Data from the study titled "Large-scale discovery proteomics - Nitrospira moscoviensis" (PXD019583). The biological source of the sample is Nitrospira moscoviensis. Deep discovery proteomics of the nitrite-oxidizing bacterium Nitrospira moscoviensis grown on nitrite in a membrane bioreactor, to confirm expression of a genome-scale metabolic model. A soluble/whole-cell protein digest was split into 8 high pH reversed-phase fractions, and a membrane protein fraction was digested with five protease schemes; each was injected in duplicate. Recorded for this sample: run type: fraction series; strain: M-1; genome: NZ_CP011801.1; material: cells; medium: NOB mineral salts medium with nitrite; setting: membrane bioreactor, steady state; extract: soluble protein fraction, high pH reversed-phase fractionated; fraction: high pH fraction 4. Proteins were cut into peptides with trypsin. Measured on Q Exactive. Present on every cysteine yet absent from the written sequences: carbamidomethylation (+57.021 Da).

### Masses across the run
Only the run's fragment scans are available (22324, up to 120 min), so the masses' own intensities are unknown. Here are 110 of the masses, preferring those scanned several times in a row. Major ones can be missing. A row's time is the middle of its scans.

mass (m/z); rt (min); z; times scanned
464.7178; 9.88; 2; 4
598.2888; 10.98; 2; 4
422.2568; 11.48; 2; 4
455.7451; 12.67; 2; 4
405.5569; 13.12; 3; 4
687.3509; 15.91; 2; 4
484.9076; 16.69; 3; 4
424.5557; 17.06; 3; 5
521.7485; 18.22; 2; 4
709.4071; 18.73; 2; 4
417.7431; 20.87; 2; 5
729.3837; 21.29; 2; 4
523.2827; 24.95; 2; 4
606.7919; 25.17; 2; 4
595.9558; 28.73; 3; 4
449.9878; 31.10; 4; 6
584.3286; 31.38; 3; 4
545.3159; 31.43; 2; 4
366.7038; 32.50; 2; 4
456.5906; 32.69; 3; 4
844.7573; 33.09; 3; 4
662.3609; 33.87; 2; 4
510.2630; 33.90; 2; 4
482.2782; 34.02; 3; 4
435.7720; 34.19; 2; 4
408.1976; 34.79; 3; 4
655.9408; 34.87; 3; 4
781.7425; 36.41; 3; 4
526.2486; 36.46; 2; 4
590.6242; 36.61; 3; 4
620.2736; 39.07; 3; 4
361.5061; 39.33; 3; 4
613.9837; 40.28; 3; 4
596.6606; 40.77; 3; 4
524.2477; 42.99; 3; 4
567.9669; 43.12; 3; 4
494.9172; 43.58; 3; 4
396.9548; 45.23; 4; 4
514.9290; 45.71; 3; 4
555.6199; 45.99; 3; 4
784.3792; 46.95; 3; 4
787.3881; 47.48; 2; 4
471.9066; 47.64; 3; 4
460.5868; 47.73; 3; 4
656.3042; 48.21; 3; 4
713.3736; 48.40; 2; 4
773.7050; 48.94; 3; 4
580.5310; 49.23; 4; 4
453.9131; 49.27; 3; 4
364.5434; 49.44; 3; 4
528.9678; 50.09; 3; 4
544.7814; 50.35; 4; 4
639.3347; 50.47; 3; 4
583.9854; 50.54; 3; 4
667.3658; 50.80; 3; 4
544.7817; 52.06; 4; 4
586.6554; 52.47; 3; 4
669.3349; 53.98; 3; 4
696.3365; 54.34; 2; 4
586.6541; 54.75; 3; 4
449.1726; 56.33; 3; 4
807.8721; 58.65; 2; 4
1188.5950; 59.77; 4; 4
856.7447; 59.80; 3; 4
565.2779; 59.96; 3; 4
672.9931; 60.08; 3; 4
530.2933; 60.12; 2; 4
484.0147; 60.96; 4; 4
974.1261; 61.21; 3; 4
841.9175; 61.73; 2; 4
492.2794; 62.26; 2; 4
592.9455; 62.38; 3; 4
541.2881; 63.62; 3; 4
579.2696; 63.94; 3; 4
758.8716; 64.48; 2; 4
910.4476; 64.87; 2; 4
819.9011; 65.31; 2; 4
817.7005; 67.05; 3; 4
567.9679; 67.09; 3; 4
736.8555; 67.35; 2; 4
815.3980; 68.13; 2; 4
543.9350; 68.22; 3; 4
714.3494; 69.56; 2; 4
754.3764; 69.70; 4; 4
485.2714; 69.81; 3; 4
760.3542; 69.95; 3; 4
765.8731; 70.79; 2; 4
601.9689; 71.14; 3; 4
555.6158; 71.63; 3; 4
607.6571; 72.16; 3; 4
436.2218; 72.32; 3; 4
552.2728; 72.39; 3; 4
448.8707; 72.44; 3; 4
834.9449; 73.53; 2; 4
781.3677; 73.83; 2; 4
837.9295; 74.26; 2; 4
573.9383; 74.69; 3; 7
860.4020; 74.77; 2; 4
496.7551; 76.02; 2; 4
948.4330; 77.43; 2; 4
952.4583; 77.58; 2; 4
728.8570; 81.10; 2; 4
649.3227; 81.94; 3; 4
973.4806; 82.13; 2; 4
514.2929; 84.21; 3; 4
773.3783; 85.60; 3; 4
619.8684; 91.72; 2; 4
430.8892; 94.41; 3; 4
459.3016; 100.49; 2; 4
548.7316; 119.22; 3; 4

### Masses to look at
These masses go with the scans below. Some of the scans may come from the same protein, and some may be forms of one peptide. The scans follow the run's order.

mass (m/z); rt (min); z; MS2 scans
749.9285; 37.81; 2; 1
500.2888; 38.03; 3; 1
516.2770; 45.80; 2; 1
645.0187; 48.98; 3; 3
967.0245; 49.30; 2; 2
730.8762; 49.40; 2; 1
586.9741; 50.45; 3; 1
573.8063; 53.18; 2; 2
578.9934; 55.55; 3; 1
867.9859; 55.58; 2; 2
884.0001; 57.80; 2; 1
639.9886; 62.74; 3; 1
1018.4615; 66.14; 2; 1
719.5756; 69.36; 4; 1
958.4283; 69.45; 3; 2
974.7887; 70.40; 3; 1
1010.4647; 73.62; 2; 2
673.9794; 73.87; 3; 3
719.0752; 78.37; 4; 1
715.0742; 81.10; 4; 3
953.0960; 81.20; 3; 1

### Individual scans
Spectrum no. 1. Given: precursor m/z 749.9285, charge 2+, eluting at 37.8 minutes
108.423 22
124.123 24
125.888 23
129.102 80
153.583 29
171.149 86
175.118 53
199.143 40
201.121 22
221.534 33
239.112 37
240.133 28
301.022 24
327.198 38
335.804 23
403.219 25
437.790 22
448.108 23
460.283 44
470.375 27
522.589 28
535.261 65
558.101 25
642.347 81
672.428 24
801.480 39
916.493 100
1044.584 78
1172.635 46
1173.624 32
Fragment ions:
y1 +R 175.118
y4 +TAL 460.283
y6 +LV 672.428
y7 +E 801.480
y8 +D 916.493
y9 +K 1044.584
y10 +Q 1172.635
b2 +VV 199.143
b3 +Q 327.198
y11-NH3(2+) 642.347
a2 171.149
int. VT 201.121
Proposed sequence: VVQQKDELVTALR (very strong)
Protein: Mercuric reductase (merA, A0A0K2GIB4)

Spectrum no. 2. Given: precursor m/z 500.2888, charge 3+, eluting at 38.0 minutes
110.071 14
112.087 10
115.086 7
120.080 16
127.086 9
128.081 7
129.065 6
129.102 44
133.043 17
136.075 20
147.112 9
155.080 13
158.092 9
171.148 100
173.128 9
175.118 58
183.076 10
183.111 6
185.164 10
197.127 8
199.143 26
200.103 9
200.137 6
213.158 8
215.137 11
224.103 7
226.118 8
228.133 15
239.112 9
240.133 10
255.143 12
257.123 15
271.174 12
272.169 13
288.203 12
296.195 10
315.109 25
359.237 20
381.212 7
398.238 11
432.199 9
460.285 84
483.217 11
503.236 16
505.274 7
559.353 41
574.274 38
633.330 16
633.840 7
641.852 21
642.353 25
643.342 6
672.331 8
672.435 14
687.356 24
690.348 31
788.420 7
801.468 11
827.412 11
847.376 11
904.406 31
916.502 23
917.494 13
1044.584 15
The same neutral mass as scan 1, in a different charge state and at about the same time. Shared peaks include scan 1's b2, y1, y4, y6, y7 and y8.
Fragment ions:
y1 +R 175.118
y2 +L 288.203
y3 +A 359.237
y4 +T 460.285
y5 +V 559.353
y6 +L 672.435
y7 +E 801.468
y8 +D 916.502
b2 +VV 199.143
b7 827.412
y1-NH3 158.092
y2-NH3 271.174
y11-H2O(2+) 641.852
y11-NH3(2+) 642.353
a2 171.148
int. LV-CO 185.164
int. VQ-CO 200.137
int. LV 213.158
int. VQ 228.133
int. QQ 257.123
imm. R-NH3 112.087
Proposed sequence: VVQQKDELVTALR (very strong)
Protein: Mercuric reductase (merA, A0A0K2GIB4)

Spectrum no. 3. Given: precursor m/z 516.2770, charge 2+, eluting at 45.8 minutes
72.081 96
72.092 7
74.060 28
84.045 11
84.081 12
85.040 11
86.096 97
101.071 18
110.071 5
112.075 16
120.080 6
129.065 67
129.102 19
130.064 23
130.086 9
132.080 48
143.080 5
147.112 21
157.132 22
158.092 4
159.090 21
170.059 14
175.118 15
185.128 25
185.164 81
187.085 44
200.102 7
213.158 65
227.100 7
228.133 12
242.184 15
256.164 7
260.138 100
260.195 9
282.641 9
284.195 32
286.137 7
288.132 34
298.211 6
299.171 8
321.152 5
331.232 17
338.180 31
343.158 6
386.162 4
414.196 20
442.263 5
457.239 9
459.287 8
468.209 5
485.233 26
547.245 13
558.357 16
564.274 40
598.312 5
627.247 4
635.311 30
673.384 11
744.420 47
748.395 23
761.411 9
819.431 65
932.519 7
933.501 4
Fragment ions:
y1 +K 147.112
y2 +I 260.195
y3 +A 331.232
y4 +Q 459.287
y5 +V 558.357
y6 +D 673.384
y7 +A 744.420
b2 +TW 288.132
y1-H2O 129.102
y1-NH3 130.086
y2-H2O 242.184
y4-NH3 442.263
y8-NH3(2+) 457.239
a1 74.060
a2 260.138
int. ADV 286.137
int. VQA 299.171
int. DVQ 343.158
int. ADVQ 414.196
imm. V 72.081
imm. Q-NH3 84.045
imm. K-NH3 84.081
imm. L/I 86.096
imm. Q 101.071
imm. W 159.090
Proposed sequence: TWADVQAIK (very strong)
Protein: Dihydroorotase (pyrC, A0A0K2GFT9)

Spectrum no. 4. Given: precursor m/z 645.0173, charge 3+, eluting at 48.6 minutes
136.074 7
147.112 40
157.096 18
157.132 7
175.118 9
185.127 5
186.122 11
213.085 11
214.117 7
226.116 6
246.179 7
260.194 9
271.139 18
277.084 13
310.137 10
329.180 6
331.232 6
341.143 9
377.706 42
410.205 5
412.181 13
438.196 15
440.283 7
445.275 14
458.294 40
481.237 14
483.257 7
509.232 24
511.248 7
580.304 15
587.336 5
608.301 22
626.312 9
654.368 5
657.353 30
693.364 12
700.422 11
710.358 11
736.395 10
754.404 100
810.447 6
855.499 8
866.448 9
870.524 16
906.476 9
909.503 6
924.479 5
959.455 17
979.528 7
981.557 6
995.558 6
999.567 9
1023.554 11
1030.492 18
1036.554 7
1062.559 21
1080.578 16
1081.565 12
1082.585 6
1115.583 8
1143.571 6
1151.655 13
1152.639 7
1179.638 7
Fragment ions:
y1 +K 147.112
y2 +V 246.179
y4 +QA 445.275
y6 +PD 657.353
y6(2+) 329.180
y7 +P 754.404
y7(2+) 377.706
b2 +GV 157.096
b3 +N 271.139
b6 +VQR 654.368
b8 +PD 866.448
b9 +L 979.528
b10 +T 1080.578
b11 +V 1179.638
y7-H2O 736.395
b5-NH3 481.237
b10-H2O 1062.559
a11 1151.655
int. VN-CO 186.122
int. PD 213.085
int. VN 214.117
int. PPD 310.137
int. PDQ 341.143
int. PDQA 412.181
int. PPDQ 438.196
int. PPDQA 509.232
int. PDQAV 511.248
int. PPDQAV 608.301
Proposed sequence: GVNVQRPDLTVPPDQAVK (very strong)
Protein: Putative dihem cytochrome c (NITMOv2_0741, A0A0K2G990)

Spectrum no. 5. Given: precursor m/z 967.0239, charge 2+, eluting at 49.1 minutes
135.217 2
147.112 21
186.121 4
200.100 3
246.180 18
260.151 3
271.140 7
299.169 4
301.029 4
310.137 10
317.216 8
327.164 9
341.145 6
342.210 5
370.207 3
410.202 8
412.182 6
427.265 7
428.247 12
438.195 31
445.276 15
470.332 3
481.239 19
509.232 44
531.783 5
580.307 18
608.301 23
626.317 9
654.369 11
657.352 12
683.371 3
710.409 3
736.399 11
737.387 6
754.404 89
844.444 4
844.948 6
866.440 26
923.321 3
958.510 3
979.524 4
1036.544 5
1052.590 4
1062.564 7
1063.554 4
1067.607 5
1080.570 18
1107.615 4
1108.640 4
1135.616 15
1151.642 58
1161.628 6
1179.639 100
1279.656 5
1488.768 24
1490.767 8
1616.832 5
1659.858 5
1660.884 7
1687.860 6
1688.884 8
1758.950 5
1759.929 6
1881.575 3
The same neutral mass as scan 4, in a different charge state. The peaks in common include scan 4's b9, b10, b11, y1, y2, y4, y6 and y7.
Fragment ions:
y1 +K 147.112
y2 +V 246.180
y3 +A 317.216
y4 +Q 445.276
y6 +PD 657.352
y7 +P 754.404
y10 +LTV 1067.607
b3 +GVN 271.140
b4 +V 370.207
b6 +QR 654.369
b8 +PD 866.440
b9 +L 979.524
b10 +T 1080.570
b11 +V 1179.639
b14 +PPD 1488.768
b15 +Q 1616.832
b16 +A 1687.860
b16(2+) 844.444
y4-H2O 427.265
y4-NH3 428.247
y7-H2O 736.399
y7-NH3 737.387
y16-H2O 1758.950
y16-NH3 1759.929
b5-NH3 481.239
b10-H2O 1062.564
b10-NH3 1063.554
b10-H2O(2+) 531.783
b11-H2O 1161.628
a4 342.210
a11 1151.642
parent-NH3(2+) 958.510
int. QA 200.100
int. QAV 299.169
int. PPD 310.137
int. PDQ 341.145
int. PDQA 412.182
int. PPDQ 438.195
int. PPDQA 509.232
int. PPDQAV 608.301
b16(2+) 13C 844.948
Proposed sequence: GVNVQRPDLTVPPDQAVK (very strong)
Protein: Putative dihem cytochrome c (NITMOv2_0741, A0A0K2G990)

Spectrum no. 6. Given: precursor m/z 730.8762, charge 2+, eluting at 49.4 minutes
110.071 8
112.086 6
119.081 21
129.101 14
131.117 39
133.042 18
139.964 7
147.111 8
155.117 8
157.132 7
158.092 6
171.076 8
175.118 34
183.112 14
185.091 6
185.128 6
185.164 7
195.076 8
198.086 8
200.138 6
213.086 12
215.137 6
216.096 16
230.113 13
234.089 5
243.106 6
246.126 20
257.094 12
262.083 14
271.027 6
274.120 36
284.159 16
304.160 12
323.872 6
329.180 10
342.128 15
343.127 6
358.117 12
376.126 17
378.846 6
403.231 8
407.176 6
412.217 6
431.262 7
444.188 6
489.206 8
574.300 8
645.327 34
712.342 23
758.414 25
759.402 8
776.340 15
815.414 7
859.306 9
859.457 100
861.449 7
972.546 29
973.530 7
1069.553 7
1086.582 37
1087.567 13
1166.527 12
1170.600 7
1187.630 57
Fragment ions:
y1 +R 175.118
y2 +E 304.160
y3 +V 403.231
y5 +NQ 645.327
y6 +I 758.414
y7 +T 859.457
y8 +I 972.546
y9 +N 1086.582
y10 +T 1187.630
b2 +IC 274.120
b4 +TN 489.206
y1-NH3 158.092
y9-NH3 1069.553
y10-NH3 1170.600
a2 246.126
int. TN-H2O 198.086
int. IT 215.137
int. TN 216.096
int. CT-CO 234.089
int. NQ 243.106
int. CT 262.083
int. TNI 329.180
int. CTN-H2O 358.117
int. CTN 376.126
imm. R-NH3 112.086
imm. C(cam) 133.042
Proposed sequence: ICTNITINQVER (very strong)
Protein: Mercuric reductase (merA, A0A0K2GIB4)

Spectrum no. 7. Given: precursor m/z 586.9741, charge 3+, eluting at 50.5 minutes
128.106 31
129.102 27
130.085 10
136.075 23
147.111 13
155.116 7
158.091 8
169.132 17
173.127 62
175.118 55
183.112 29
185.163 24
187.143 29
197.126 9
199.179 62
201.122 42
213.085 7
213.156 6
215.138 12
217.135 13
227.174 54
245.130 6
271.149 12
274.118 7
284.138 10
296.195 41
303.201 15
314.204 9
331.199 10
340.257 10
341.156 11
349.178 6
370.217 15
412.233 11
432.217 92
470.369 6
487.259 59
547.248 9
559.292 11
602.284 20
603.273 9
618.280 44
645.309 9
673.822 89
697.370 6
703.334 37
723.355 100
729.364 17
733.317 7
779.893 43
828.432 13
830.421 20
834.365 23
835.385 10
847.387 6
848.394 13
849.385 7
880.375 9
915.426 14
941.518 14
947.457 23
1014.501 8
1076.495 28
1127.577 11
Fragment ions:
y1 +R 175.118
y4 +GAE 432.217
y5 +N(deam) 547.248
y6 +A 618.280
y8 +FD 880.375
y10 +PV 1076.495
y12(2+) +GR 645.309
y13(2+) +G 673.822
y14(2+) +V 723.355
y15(2+) +I 779.893
y16(2+) +T 830.421
b2 +VT 201.122
b3 +I 314.204
y1-NH3 158.091
b2-H2O 183.112
b3-H2O 296.195
a2 173.127
int. PV-CO 169.132
int. IV-CO 185.163
int. TI-CO 187.143
int. PV 197.126
int. IV 213.156
int. TI 215.138
int. GGR 271.149
int. VGGR 370.217
Proposed sequence: VTIVGGRPVFDAN(deam)GAER (very strong)
Protein: Dihydroorotase (pyrC, A0A0K2GFT9)

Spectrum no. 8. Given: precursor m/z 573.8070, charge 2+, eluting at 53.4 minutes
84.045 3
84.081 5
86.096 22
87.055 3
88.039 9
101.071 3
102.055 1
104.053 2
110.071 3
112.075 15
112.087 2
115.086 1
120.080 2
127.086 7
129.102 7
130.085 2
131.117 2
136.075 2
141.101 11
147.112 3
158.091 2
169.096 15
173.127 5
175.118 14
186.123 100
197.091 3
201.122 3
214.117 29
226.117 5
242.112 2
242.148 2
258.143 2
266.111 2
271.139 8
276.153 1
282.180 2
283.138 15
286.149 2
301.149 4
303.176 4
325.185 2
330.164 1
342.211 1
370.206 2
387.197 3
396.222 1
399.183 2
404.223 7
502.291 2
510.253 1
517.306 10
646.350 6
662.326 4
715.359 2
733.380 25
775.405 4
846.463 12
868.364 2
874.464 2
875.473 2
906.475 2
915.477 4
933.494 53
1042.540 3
Fragment ions:
y1 +R 175.118
y3 +GA 303.176
y4 +T 404.223
y5 +L 517.306
y6 +E 646.350
y7 +S 733.380
y8 +L 846.463
y9 +S 933.494
b2 +NV 214.117
b3 +S 301.149
y1-NH3 158.091
y3-NH3 286.149
y4-NH3 387.197
y9-H2O 915.477
b2-NH3 197.091
b3-H2O 283.138
b4-H2O 396.222
a1 87.055
a2 186.123
int. SL-CO 173.127
int. SL 201.122
int. LSE 330.164
imm. E-H2O 84.045
imm. L/I 86.096
imm. E 102.055
imm. R-NH3 112.087
Proposed sequence: NVSLSELTGAR (very strong)
Protein: Dihydroorotase (pyrC, A0A0K2GFT9)

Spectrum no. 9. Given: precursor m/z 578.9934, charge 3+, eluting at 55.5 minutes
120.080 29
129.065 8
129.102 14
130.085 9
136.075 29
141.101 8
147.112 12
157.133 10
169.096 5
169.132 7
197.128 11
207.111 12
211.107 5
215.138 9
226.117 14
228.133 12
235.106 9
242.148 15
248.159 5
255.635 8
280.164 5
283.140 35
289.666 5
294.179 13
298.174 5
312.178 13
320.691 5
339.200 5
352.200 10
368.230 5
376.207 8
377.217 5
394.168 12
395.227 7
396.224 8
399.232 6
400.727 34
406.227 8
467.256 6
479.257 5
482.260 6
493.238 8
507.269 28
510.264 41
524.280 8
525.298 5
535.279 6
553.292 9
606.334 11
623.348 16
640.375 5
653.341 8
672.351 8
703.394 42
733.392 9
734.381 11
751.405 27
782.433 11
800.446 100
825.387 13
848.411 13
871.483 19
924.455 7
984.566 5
Fragment ions:
y1 +K 147.112
y2 +T 248.159
y4 +SA 406.227
y5 +T 507.269
y7 +PV 703.394
y7(2+) 352.200
y8 +P 800.446
y8(2+) 400.727
y9 +A 871.483
y10 +I 984.566
b2 +VQ 228.133
b5 +GPQ 510.264
b6 +I 623.348
b7 +Q 751.405
y1-H2O 129.102
y1-NH3 130.085
y8-H2O 782.433
b2-NH3 211.107
b5-NH3 493.238
b7-H2O 733.392
b7-NH3 734.381
int. AP-CO 141.101
int. AP 169.096
int. PV-CO 169.132
int. PV 197.128
int. PQ 226.117
int. QI 242.148
int. PVT-H2O 280.164
int. QGP 283.140
int. PPV 294.179
int. PVT 298.174
int. PQI 339.200
int. PPVT 395.227
int. GPQI 396.224
int. PQIQ 467.256
int. PPVTS 482.260
int. PPVTSA 553.292
Proposed sequence: VQGPQIQIAPPVTSATK (very strong)
Protein: Uncharacterized protein (NITMOv2_0568, A0A0K2G824)

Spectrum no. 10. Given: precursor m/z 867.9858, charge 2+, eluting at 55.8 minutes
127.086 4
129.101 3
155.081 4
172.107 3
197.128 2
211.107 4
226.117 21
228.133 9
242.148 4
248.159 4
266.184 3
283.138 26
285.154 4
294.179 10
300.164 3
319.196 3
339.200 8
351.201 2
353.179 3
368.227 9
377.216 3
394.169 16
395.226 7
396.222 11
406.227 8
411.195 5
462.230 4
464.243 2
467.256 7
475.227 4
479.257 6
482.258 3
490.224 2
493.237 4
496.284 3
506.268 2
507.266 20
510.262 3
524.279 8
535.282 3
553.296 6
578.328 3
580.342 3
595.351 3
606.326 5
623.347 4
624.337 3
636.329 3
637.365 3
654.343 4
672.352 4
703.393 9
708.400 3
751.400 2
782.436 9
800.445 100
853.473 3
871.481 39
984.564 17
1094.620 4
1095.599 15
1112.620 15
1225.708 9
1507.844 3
The same neutral mass as scan 9, at another charge and at about the same time. Shared peaks include scan 9's b6, b7, y2, y4, y7, y8, y9 and y10.
Fragment ions:
y2 +TK 248.159
y3 +A 319.196
y4 +S 406.227
y7 +PVT 703.393
y8 +P 800.445
y9 +A 871.481
y10 +I 984.564
y11 +Q 1112.620
y12 +I 1225.708
y15 +GPQ 1507.844
b2 +VQ 228.133
b3 +G 285.154
b5 +PQ 510.262
b6 +I 623.347
b7 +Q 751.400
y1-H2O 129.101
y8-H2O 782.436
y9-H2O 853.473
y11-H2O 1094.620
y11-NH3 1095.599
b2-NH3 211.107
b5-NH3 493.237
b6-NH3 606.326
a6 595.351
int. GP-CO 127.086
int. GP 155.081
int. PV 197.128
int. PQ 226.117
int. QI 242.148
int. QGP 283.138
int. PPV 294.179
int. PQI 339.200
int. PPVT 395.226
int. GPQI 396.222
int. QGPQ 411.195
int. PQIQ 467.256
int. PPVTS 482.258
int. PPVTSA 553.296
int. PQIQI 580.342
Proposed sequence: VQGPQIQIAPPVTSATK (very strong)
Protein: Uncharacterized protein (NITMOv2_0568, A0A0K2G824)

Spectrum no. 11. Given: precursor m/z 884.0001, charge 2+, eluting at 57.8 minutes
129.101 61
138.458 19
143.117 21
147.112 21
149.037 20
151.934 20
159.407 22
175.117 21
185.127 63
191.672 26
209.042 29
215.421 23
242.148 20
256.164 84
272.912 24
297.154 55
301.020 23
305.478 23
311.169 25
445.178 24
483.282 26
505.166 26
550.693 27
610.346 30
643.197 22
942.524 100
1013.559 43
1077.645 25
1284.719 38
Fragment ions:
y1 +K 147.112
y10 942.524
y11 +A 1013.559
y14 +TVA 1284.719
b2 +IA 185.127
b3 +A 256.164
y1-H2O 129.101
int. AAV 242.148
int. APAG 297.154
int. AAPA 311.169
Proposed sequence: IAAVGATVAAPAGATVIDAK (strong)
Protein: Dihydroorotase (pyrC, A0A0K2GFT9)

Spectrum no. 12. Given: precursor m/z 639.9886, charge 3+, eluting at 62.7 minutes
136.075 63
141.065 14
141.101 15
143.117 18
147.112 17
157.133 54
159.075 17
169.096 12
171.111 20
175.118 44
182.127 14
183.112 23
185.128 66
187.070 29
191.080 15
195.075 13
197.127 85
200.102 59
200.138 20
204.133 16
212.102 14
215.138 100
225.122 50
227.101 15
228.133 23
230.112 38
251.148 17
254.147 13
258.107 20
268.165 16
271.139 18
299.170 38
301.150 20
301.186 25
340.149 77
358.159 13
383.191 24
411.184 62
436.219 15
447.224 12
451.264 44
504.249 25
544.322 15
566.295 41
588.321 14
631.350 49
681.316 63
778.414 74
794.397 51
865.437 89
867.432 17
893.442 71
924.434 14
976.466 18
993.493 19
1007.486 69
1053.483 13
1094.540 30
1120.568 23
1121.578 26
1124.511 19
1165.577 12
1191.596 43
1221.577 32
Fragment ions:
y1 +K 147.112
y2 +G 204.133
y3 +P 301.186
y5 +SR 544.322
y6 +S 631.350
y7 +F 778.414
y8 +N(deam) 893.442
y8(2+) 447.224
y9 +N 1007.486
y9(2+) 504.249
y10 +L 1120.568
y11 +A 1191.596
b3 +ELD 358.159
b2-H2O 225.122
b3-H2O 340.149
b4-H2O 411.184
a2 215.138
int. DAA 258.107
int. AAQ 271.139
int. AQV 299.170
y10 13C 1121.578
Proposed sequence: ELDAAQVALNN(deam)FSSRPGK (very strong)
Protein: Putative dihem cytochrome c (NITMOv2_0741, A0A0K2G990)

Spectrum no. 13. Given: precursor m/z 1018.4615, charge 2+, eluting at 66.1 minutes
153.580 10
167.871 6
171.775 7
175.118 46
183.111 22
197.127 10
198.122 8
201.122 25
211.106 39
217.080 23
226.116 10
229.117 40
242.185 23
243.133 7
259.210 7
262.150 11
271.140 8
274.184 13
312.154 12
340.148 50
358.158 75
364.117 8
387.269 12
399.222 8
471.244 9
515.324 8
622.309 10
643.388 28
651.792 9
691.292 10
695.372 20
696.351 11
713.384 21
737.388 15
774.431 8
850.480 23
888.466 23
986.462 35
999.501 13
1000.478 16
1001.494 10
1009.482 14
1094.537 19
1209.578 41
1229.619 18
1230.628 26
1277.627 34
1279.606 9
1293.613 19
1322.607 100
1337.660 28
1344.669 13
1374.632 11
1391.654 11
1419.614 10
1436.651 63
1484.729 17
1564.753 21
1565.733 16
Fragment ions:
y1 +R 175.118
y2 +S 262.150
y6 737.388
y7 +I 850.480
y9 +ED 1094.537
y10 +D 1209.578
y11 +K 1337.660
y12 +F 1484.729
b2 +SE 217.080
b3 +M(ox) 364.117
parent-CH4SO(2+) 986.462
int. EDI-H2O 340.148
int. EDI 358.158
Proposed sequence: SEM(ox)STFKDEDIFNTISR (very strong)
Protein: Putative dihem cytochrome c (NITMOv2_0741, A0A0K2G990)

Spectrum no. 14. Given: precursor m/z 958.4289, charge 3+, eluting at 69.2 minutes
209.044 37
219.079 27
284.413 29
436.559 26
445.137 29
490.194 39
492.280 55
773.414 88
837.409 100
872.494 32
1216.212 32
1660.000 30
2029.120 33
Fragment ions:
y4 492.280
y7 +PTM(ox) 837.409
b4 490.194
y8-CH4SO 872.494
a2 219.079
Proposed sequence: DMKDTSPDGDKIGDDEFAVPTM(ox)PTFK (weak)
Protein: Putative dihem cytochrome c (NITMOv2_0741, A0A0K2G990), if the peptide is right

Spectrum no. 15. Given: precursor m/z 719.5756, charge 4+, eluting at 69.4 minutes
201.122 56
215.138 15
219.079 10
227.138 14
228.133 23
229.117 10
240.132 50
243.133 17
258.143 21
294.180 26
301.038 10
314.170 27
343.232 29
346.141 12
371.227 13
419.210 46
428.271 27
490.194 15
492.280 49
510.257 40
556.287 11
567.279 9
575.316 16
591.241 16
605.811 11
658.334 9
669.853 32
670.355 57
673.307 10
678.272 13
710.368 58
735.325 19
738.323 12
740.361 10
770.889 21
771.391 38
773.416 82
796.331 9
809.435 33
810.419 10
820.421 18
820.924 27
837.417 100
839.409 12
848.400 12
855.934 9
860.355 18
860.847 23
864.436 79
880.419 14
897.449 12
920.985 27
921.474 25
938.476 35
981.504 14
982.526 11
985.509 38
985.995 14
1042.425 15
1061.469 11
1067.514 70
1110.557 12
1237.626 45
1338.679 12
Fragment ions:
y2 +FK 294.180
y4 +PT 492.280
y6 +TM(ox) 740.361
y7 +P 837.417
y7(2+) 419.210
b4 490.194
b5 +T 591.241
b6 +S 678.272
b14(2+) 738.323
b16(2+) +DE 860.355
y5-CH4SO 575.316
y7-CH4SO 773.416
y16-H2O(2+) 897.449
a2 219.079
Proposed sequence: DMKDTSPDGDKIGDDEFAVPTM(ox)PTFK isolated at M+2 (strong)
Protein: Putative dihem cytochrome c (NITMOv2_0741, A0A0K2G990)

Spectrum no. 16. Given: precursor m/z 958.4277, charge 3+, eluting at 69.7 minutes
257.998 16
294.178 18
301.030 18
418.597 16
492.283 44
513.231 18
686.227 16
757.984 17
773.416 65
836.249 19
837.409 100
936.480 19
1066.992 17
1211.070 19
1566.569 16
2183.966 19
Fragment ions:
y2 +FK 294.178
y4 +PT 492.283
y7 +PTM(ox) 837.409
y8 +V 936.480
y7-CH4SO 773.416
int. PDGDK 513.231
Proposed sequence: DMKDTSPDGDKIGDDEFAVPTM(ox)PTFK (weak)
Protein: Putative dihem cytochrome c (NITMOv2_0741, A0A0K2G990), if the peptide is right

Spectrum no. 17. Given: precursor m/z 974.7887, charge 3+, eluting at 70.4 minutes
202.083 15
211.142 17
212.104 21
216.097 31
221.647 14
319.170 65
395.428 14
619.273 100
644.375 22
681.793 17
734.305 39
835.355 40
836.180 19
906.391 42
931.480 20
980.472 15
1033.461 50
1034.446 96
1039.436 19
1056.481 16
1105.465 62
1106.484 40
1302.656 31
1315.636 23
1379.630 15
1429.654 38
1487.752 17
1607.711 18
Fragment ions: no ion series assigned
Proposed sequence: not identified

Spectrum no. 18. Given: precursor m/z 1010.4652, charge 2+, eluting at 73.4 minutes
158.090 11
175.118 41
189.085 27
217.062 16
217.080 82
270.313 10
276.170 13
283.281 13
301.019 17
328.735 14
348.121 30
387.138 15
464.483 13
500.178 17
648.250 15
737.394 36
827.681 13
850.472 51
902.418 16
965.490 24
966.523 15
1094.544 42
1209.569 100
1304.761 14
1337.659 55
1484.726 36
Compared with scan 13, the neutral mass is about 15.99 Da lighter. The peaks in common include scan 13's b2, y1, y6, y7, y9, y10, y11 and y12. Moved by the same mass: scan 13's b3 to 348.121.
Fragment ions:
y1 +R 175.118
y6 737.394
y7 +I 850.472
y8 +D 965.490
y9 +E 1094.544
y10 +D 1209.569
y11 +K 1337.659
y12 +F 1484.726
y15(2+) +MST 902.418
b2 +SE 217.080
b3 +M 348.121
y1-NH3 158.090
a2 189.085
int. FK 276.170
Proposed sequence: SEMSTFKDEDIFNTISR (very strong)
Protein: Putative dihem cytochrome c (NITMOv2_0741, A0A0K2G990)

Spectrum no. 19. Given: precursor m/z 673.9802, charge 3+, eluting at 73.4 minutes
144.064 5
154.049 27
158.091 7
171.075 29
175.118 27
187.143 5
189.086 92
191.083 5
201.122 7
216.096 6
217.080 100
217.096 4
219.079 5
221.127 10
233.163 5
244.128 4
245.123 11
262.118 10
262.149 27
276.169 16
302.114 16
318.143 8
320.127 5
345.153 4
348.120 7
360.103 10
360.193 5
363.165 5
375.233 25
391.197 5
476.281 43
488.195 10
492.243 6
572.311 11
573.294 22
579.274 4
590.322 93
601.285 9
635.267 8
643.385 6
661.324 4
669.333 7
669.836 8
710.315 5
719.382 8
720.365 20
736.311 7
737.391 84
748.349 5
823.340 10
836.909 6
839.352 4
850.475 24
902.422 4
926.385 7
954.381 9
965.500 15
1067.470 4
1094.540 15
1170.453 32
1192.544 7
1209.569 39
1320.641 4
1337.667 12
Same neutral mass as scan 18, at another charge and at about the same time. Recurring here: scan 18's y1, y6, y7, y8, y9, y10, y11 and y15(2+).
Fragment ions:
y1 +R 175.118
y2 +S 262.149
y3 +I 375.233
y4 +T 476.281
y5 +N 590.322
y6 +F 737.391
y7 +I 850.475
y8 +D 965.500
y9 +E 1094.540
y10 +D 1209.569
y11 +K 1337.667
y11(2+) 669.333
y14(2+) +STF 836.909
y15(2+) +M 902.422
b2 +SE 217.080
b3 +M 348.120
b8 926.385
b10 +ED 1170.453
y1-NH3 158.091
y2-NH3 245.123
y5-H2O 572.311
y5-NH3 573.294
y6-H2O 719.382
y6-NH3 720.365
y6-H2O(2+) 360.193
y10-NH3 1192.544
y11-NH3 1320.641
a2 189.086
a3 320.127
int. MS-CO 191.083
int. IS 201.122
int. NT 216.096
int. MS 219.079
int. KD 244.128
int. FN 262.118
int. FK 276.169
int. FNT-H2O 345.153
int. DED 360.103
int. FNT 363.165
int. FKD 391.197
int. KDED 488.195
int. TFKD 492.243
y11(2+) 13C 669.836
Proposed sequence: SEMSTFKDEDIFNTISR (very strong)
Protein: Putative dihem cytochrome c (NITMOv2_0741, A0A0K2G990)

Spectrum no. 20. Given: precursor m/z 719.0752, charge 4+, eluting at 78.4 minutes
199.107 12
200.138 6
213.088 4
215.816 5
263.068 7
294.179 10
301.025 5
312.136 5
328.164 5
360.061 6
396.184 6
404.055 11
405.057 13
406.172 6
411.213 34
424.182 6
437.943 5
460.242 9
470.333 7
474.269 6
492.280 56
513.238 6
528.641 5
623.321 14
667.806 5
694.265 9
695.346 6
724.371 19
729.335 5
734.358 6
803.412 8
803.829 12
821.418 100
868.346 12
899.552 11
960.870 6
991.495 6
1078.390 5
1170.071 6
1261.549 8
Fragment ions:
y2 +FK 294.179
y4 +PT 492.280
y5 +M 623.321
y6 +T 724.371
y7 +P 821.418
y7(2+) 411.213
b2 +DM(ox) 263.068
b6 694.265
b10 1078.390
b15(2+) 803.829
b16(2+) +E 868.346
y4-H2O 474.269
y7-H2O 803.412
int. PT 199.107
int. PD 213.088
Proposed sequence: DM(ox)KDTSPDGDKIGDDEFAVPTMPTFK (strong)
Protein: Putative dihem cytochrome c (NITMOv2_0741, A0A0K2G990)

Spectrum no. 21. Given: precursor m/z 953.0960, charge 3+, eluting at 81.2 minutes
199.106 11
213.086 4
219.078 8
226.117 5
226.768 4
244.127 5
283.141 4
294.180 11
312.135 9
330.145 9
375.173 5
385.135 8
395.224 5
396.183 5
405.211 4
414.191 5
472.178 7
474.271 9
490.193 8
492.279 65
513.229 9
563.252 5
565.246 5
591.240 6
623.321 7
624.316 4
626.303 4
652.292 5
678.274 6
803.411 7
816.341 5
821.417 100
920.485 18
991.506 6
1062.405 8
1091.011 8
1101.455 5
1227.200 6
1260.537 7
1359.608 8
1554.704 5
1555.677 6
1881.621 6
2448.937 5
Against scan 20, the neutral mass is about 16.01 Da lighter. The peaks in common include that scan's y2, y4, y5 and y7. Moved by the same mass: that scan's b6 to 678.274, b10 to 1062.405.
Fragment ions:
y2 +FK 294.180
y3 +T 395.224
y4 +P 492.279
y5 +M 623.321
y7 +PT 821.417
y8 +V 920.485
y14 1554.704
b4 490.193
b5 +T 591.240
b6 +S 678.274
b10 1062.405
b12(2+) +KI 652.292
y4-H2O 474.271
y7-H2O 803.411
b4-H2O 472.178
a2 219.078
int. PT 199.106
int. PD 213.086
int. KD 244.127
int. PTM-H2O 312.135
int. PTM 330.145
int. PDGD 385.135
int. PDGDK 513.229
Proposed sequence: DMKDTSPDGDKIGDDEFAVPTMPTFK (strong)
Protein: Putative dihem cytochrome c (NITMOv2_0741, A0A0K2G990)

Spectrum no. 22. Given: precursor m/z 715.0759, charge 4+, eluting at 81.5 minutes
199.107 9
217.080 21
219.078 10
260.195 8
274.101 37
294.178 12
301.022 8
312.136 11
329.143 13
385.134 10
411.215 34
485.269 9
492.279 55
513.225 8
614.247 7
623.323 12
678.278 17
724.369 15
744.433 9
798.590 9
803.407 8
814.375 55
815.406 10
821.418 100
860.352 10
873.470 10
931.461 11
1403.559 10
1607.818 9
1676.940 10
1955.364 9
The same neutral mass as scan 21, at another charge and at about the same time. The peaks in common include that scan's b6, y2, y4, y5 and y7.
Fragment ions:
y2 +FK 294.178
y4 +PT 492.279
y5 +M 623.323
y6 +T 724.369
y7 +P 821.418
y7(2+) 411.215
b6 678.278
b16(2+) 860.352
y7-H2O 803.407
a2 219.078
int. PT 199.107
int. DT 217.080
int. PDGD 385.134
Proposed sequence: DMKDTSPDGDKIGDDEFAVPTMPTFK (strong)
Protein: Putative dihem cytochrome c (NITMOv2_0741, A0A0K2G990)

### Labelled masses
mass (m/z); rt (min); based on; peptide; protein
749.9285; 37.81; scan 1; VVQQKDELVTALR; merA
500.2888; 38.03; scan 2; VVQQKDELVTALR; merA
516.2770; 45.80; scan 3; TWADVQAIK; pyrC
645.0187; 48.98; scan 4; GVNVQRPDLTVPPDQAVK; Putative dihem cytochrome c (A0A0K2G990)
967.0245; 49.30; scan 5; GVNVQRPDLTVPPDQAVK; Putative dihem cytochrome c (A0A0K2G990)
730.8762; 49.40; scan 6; ICTNITINQVER; merA
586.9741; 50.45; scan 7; VTIVGGRPVFDAN(deam)GAER; pyrC
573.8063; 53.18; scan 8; NVSLSELTGAR; pyrC
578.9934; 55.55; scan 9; VQGPQIQIAPPVTSATK; Uncharacterized protein (A0A0K2G824)
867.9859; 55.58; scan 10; VQGPQIQIAPPVTSATK; Uncharacterized protein (A0A0K2G824)
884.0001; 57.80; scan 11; IAAVGATVAAPAGATVIDAK; pyrC
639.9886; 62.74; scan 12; ELDAAQVALNN(deam)FSSRPGK; Putative dihem cytochrome c (A0A0K2G990)
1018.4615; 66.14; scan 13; SEM(ox)STFKDEDIFNTISR; Putative dihem cytochrome c (A0A0K2G990)
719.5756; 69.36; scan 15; DMKDTSPDGDKIGDDEFAVPTM(ox)PTFK isolated at M+2; Putative dihem cytochrome c (A0A0K2G990)
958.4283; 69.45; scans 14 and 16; DMKDTSPDGDKIGDDEFAVPTM(ox)PTFK (uncertain); Putative dihem cytochrome c (A0A0K2G990), if the peptide is right
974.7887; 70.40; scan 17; no label; -
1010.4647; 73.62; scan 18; SEMSTFKDEDIFNTISR; Putative dihem cytochrome c (A0A0K2G990)
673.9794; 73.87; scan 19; SEMSTFKDEDIFNTISR; Putative dihem cytochrome c (A0A0K2G990)
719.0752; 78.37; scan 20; DM(ox)KDTSPDGDKIGDDEFAVPTMPTFK; Putative dihem cytochrome c (A0A0K2G990)
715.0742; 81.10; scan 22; DMKDTSPDGDKIGDDEFAVPTMPTFK; Putative dihem cytochrome c (A0A0K2G990)
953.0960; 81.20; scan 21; DMKDTSPDGDKIGDDEFAVPTMPTFK; Putative dihem cytochrome c (A0A0K2G990)

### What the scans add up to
- Scans 1, 2 and 6: 2 peptides of Mercuric reductase (merA, A0A0K2GIB4). These scans cover residues 170-182 and 315-326 of its 554 residues.
- Scans 3, 7, 8 and 11: 4 peptides of Dihydroorotase (pyrC, A0A0K2GFT9). These scans cover residues 29-48, 217-227, 283-291 and 412-428 of its 428 residues.
- Scans 4, 5, 12, 13, 15, 18, 19, 20, 21 and 22: 4 peptides of Putative dihem cytochrome c (NITMOv2_0741, A0A0K2G990). These scans cover residues 73-115 and 203-238 of its 333 residues. Scans 14 and 16 may belong here too.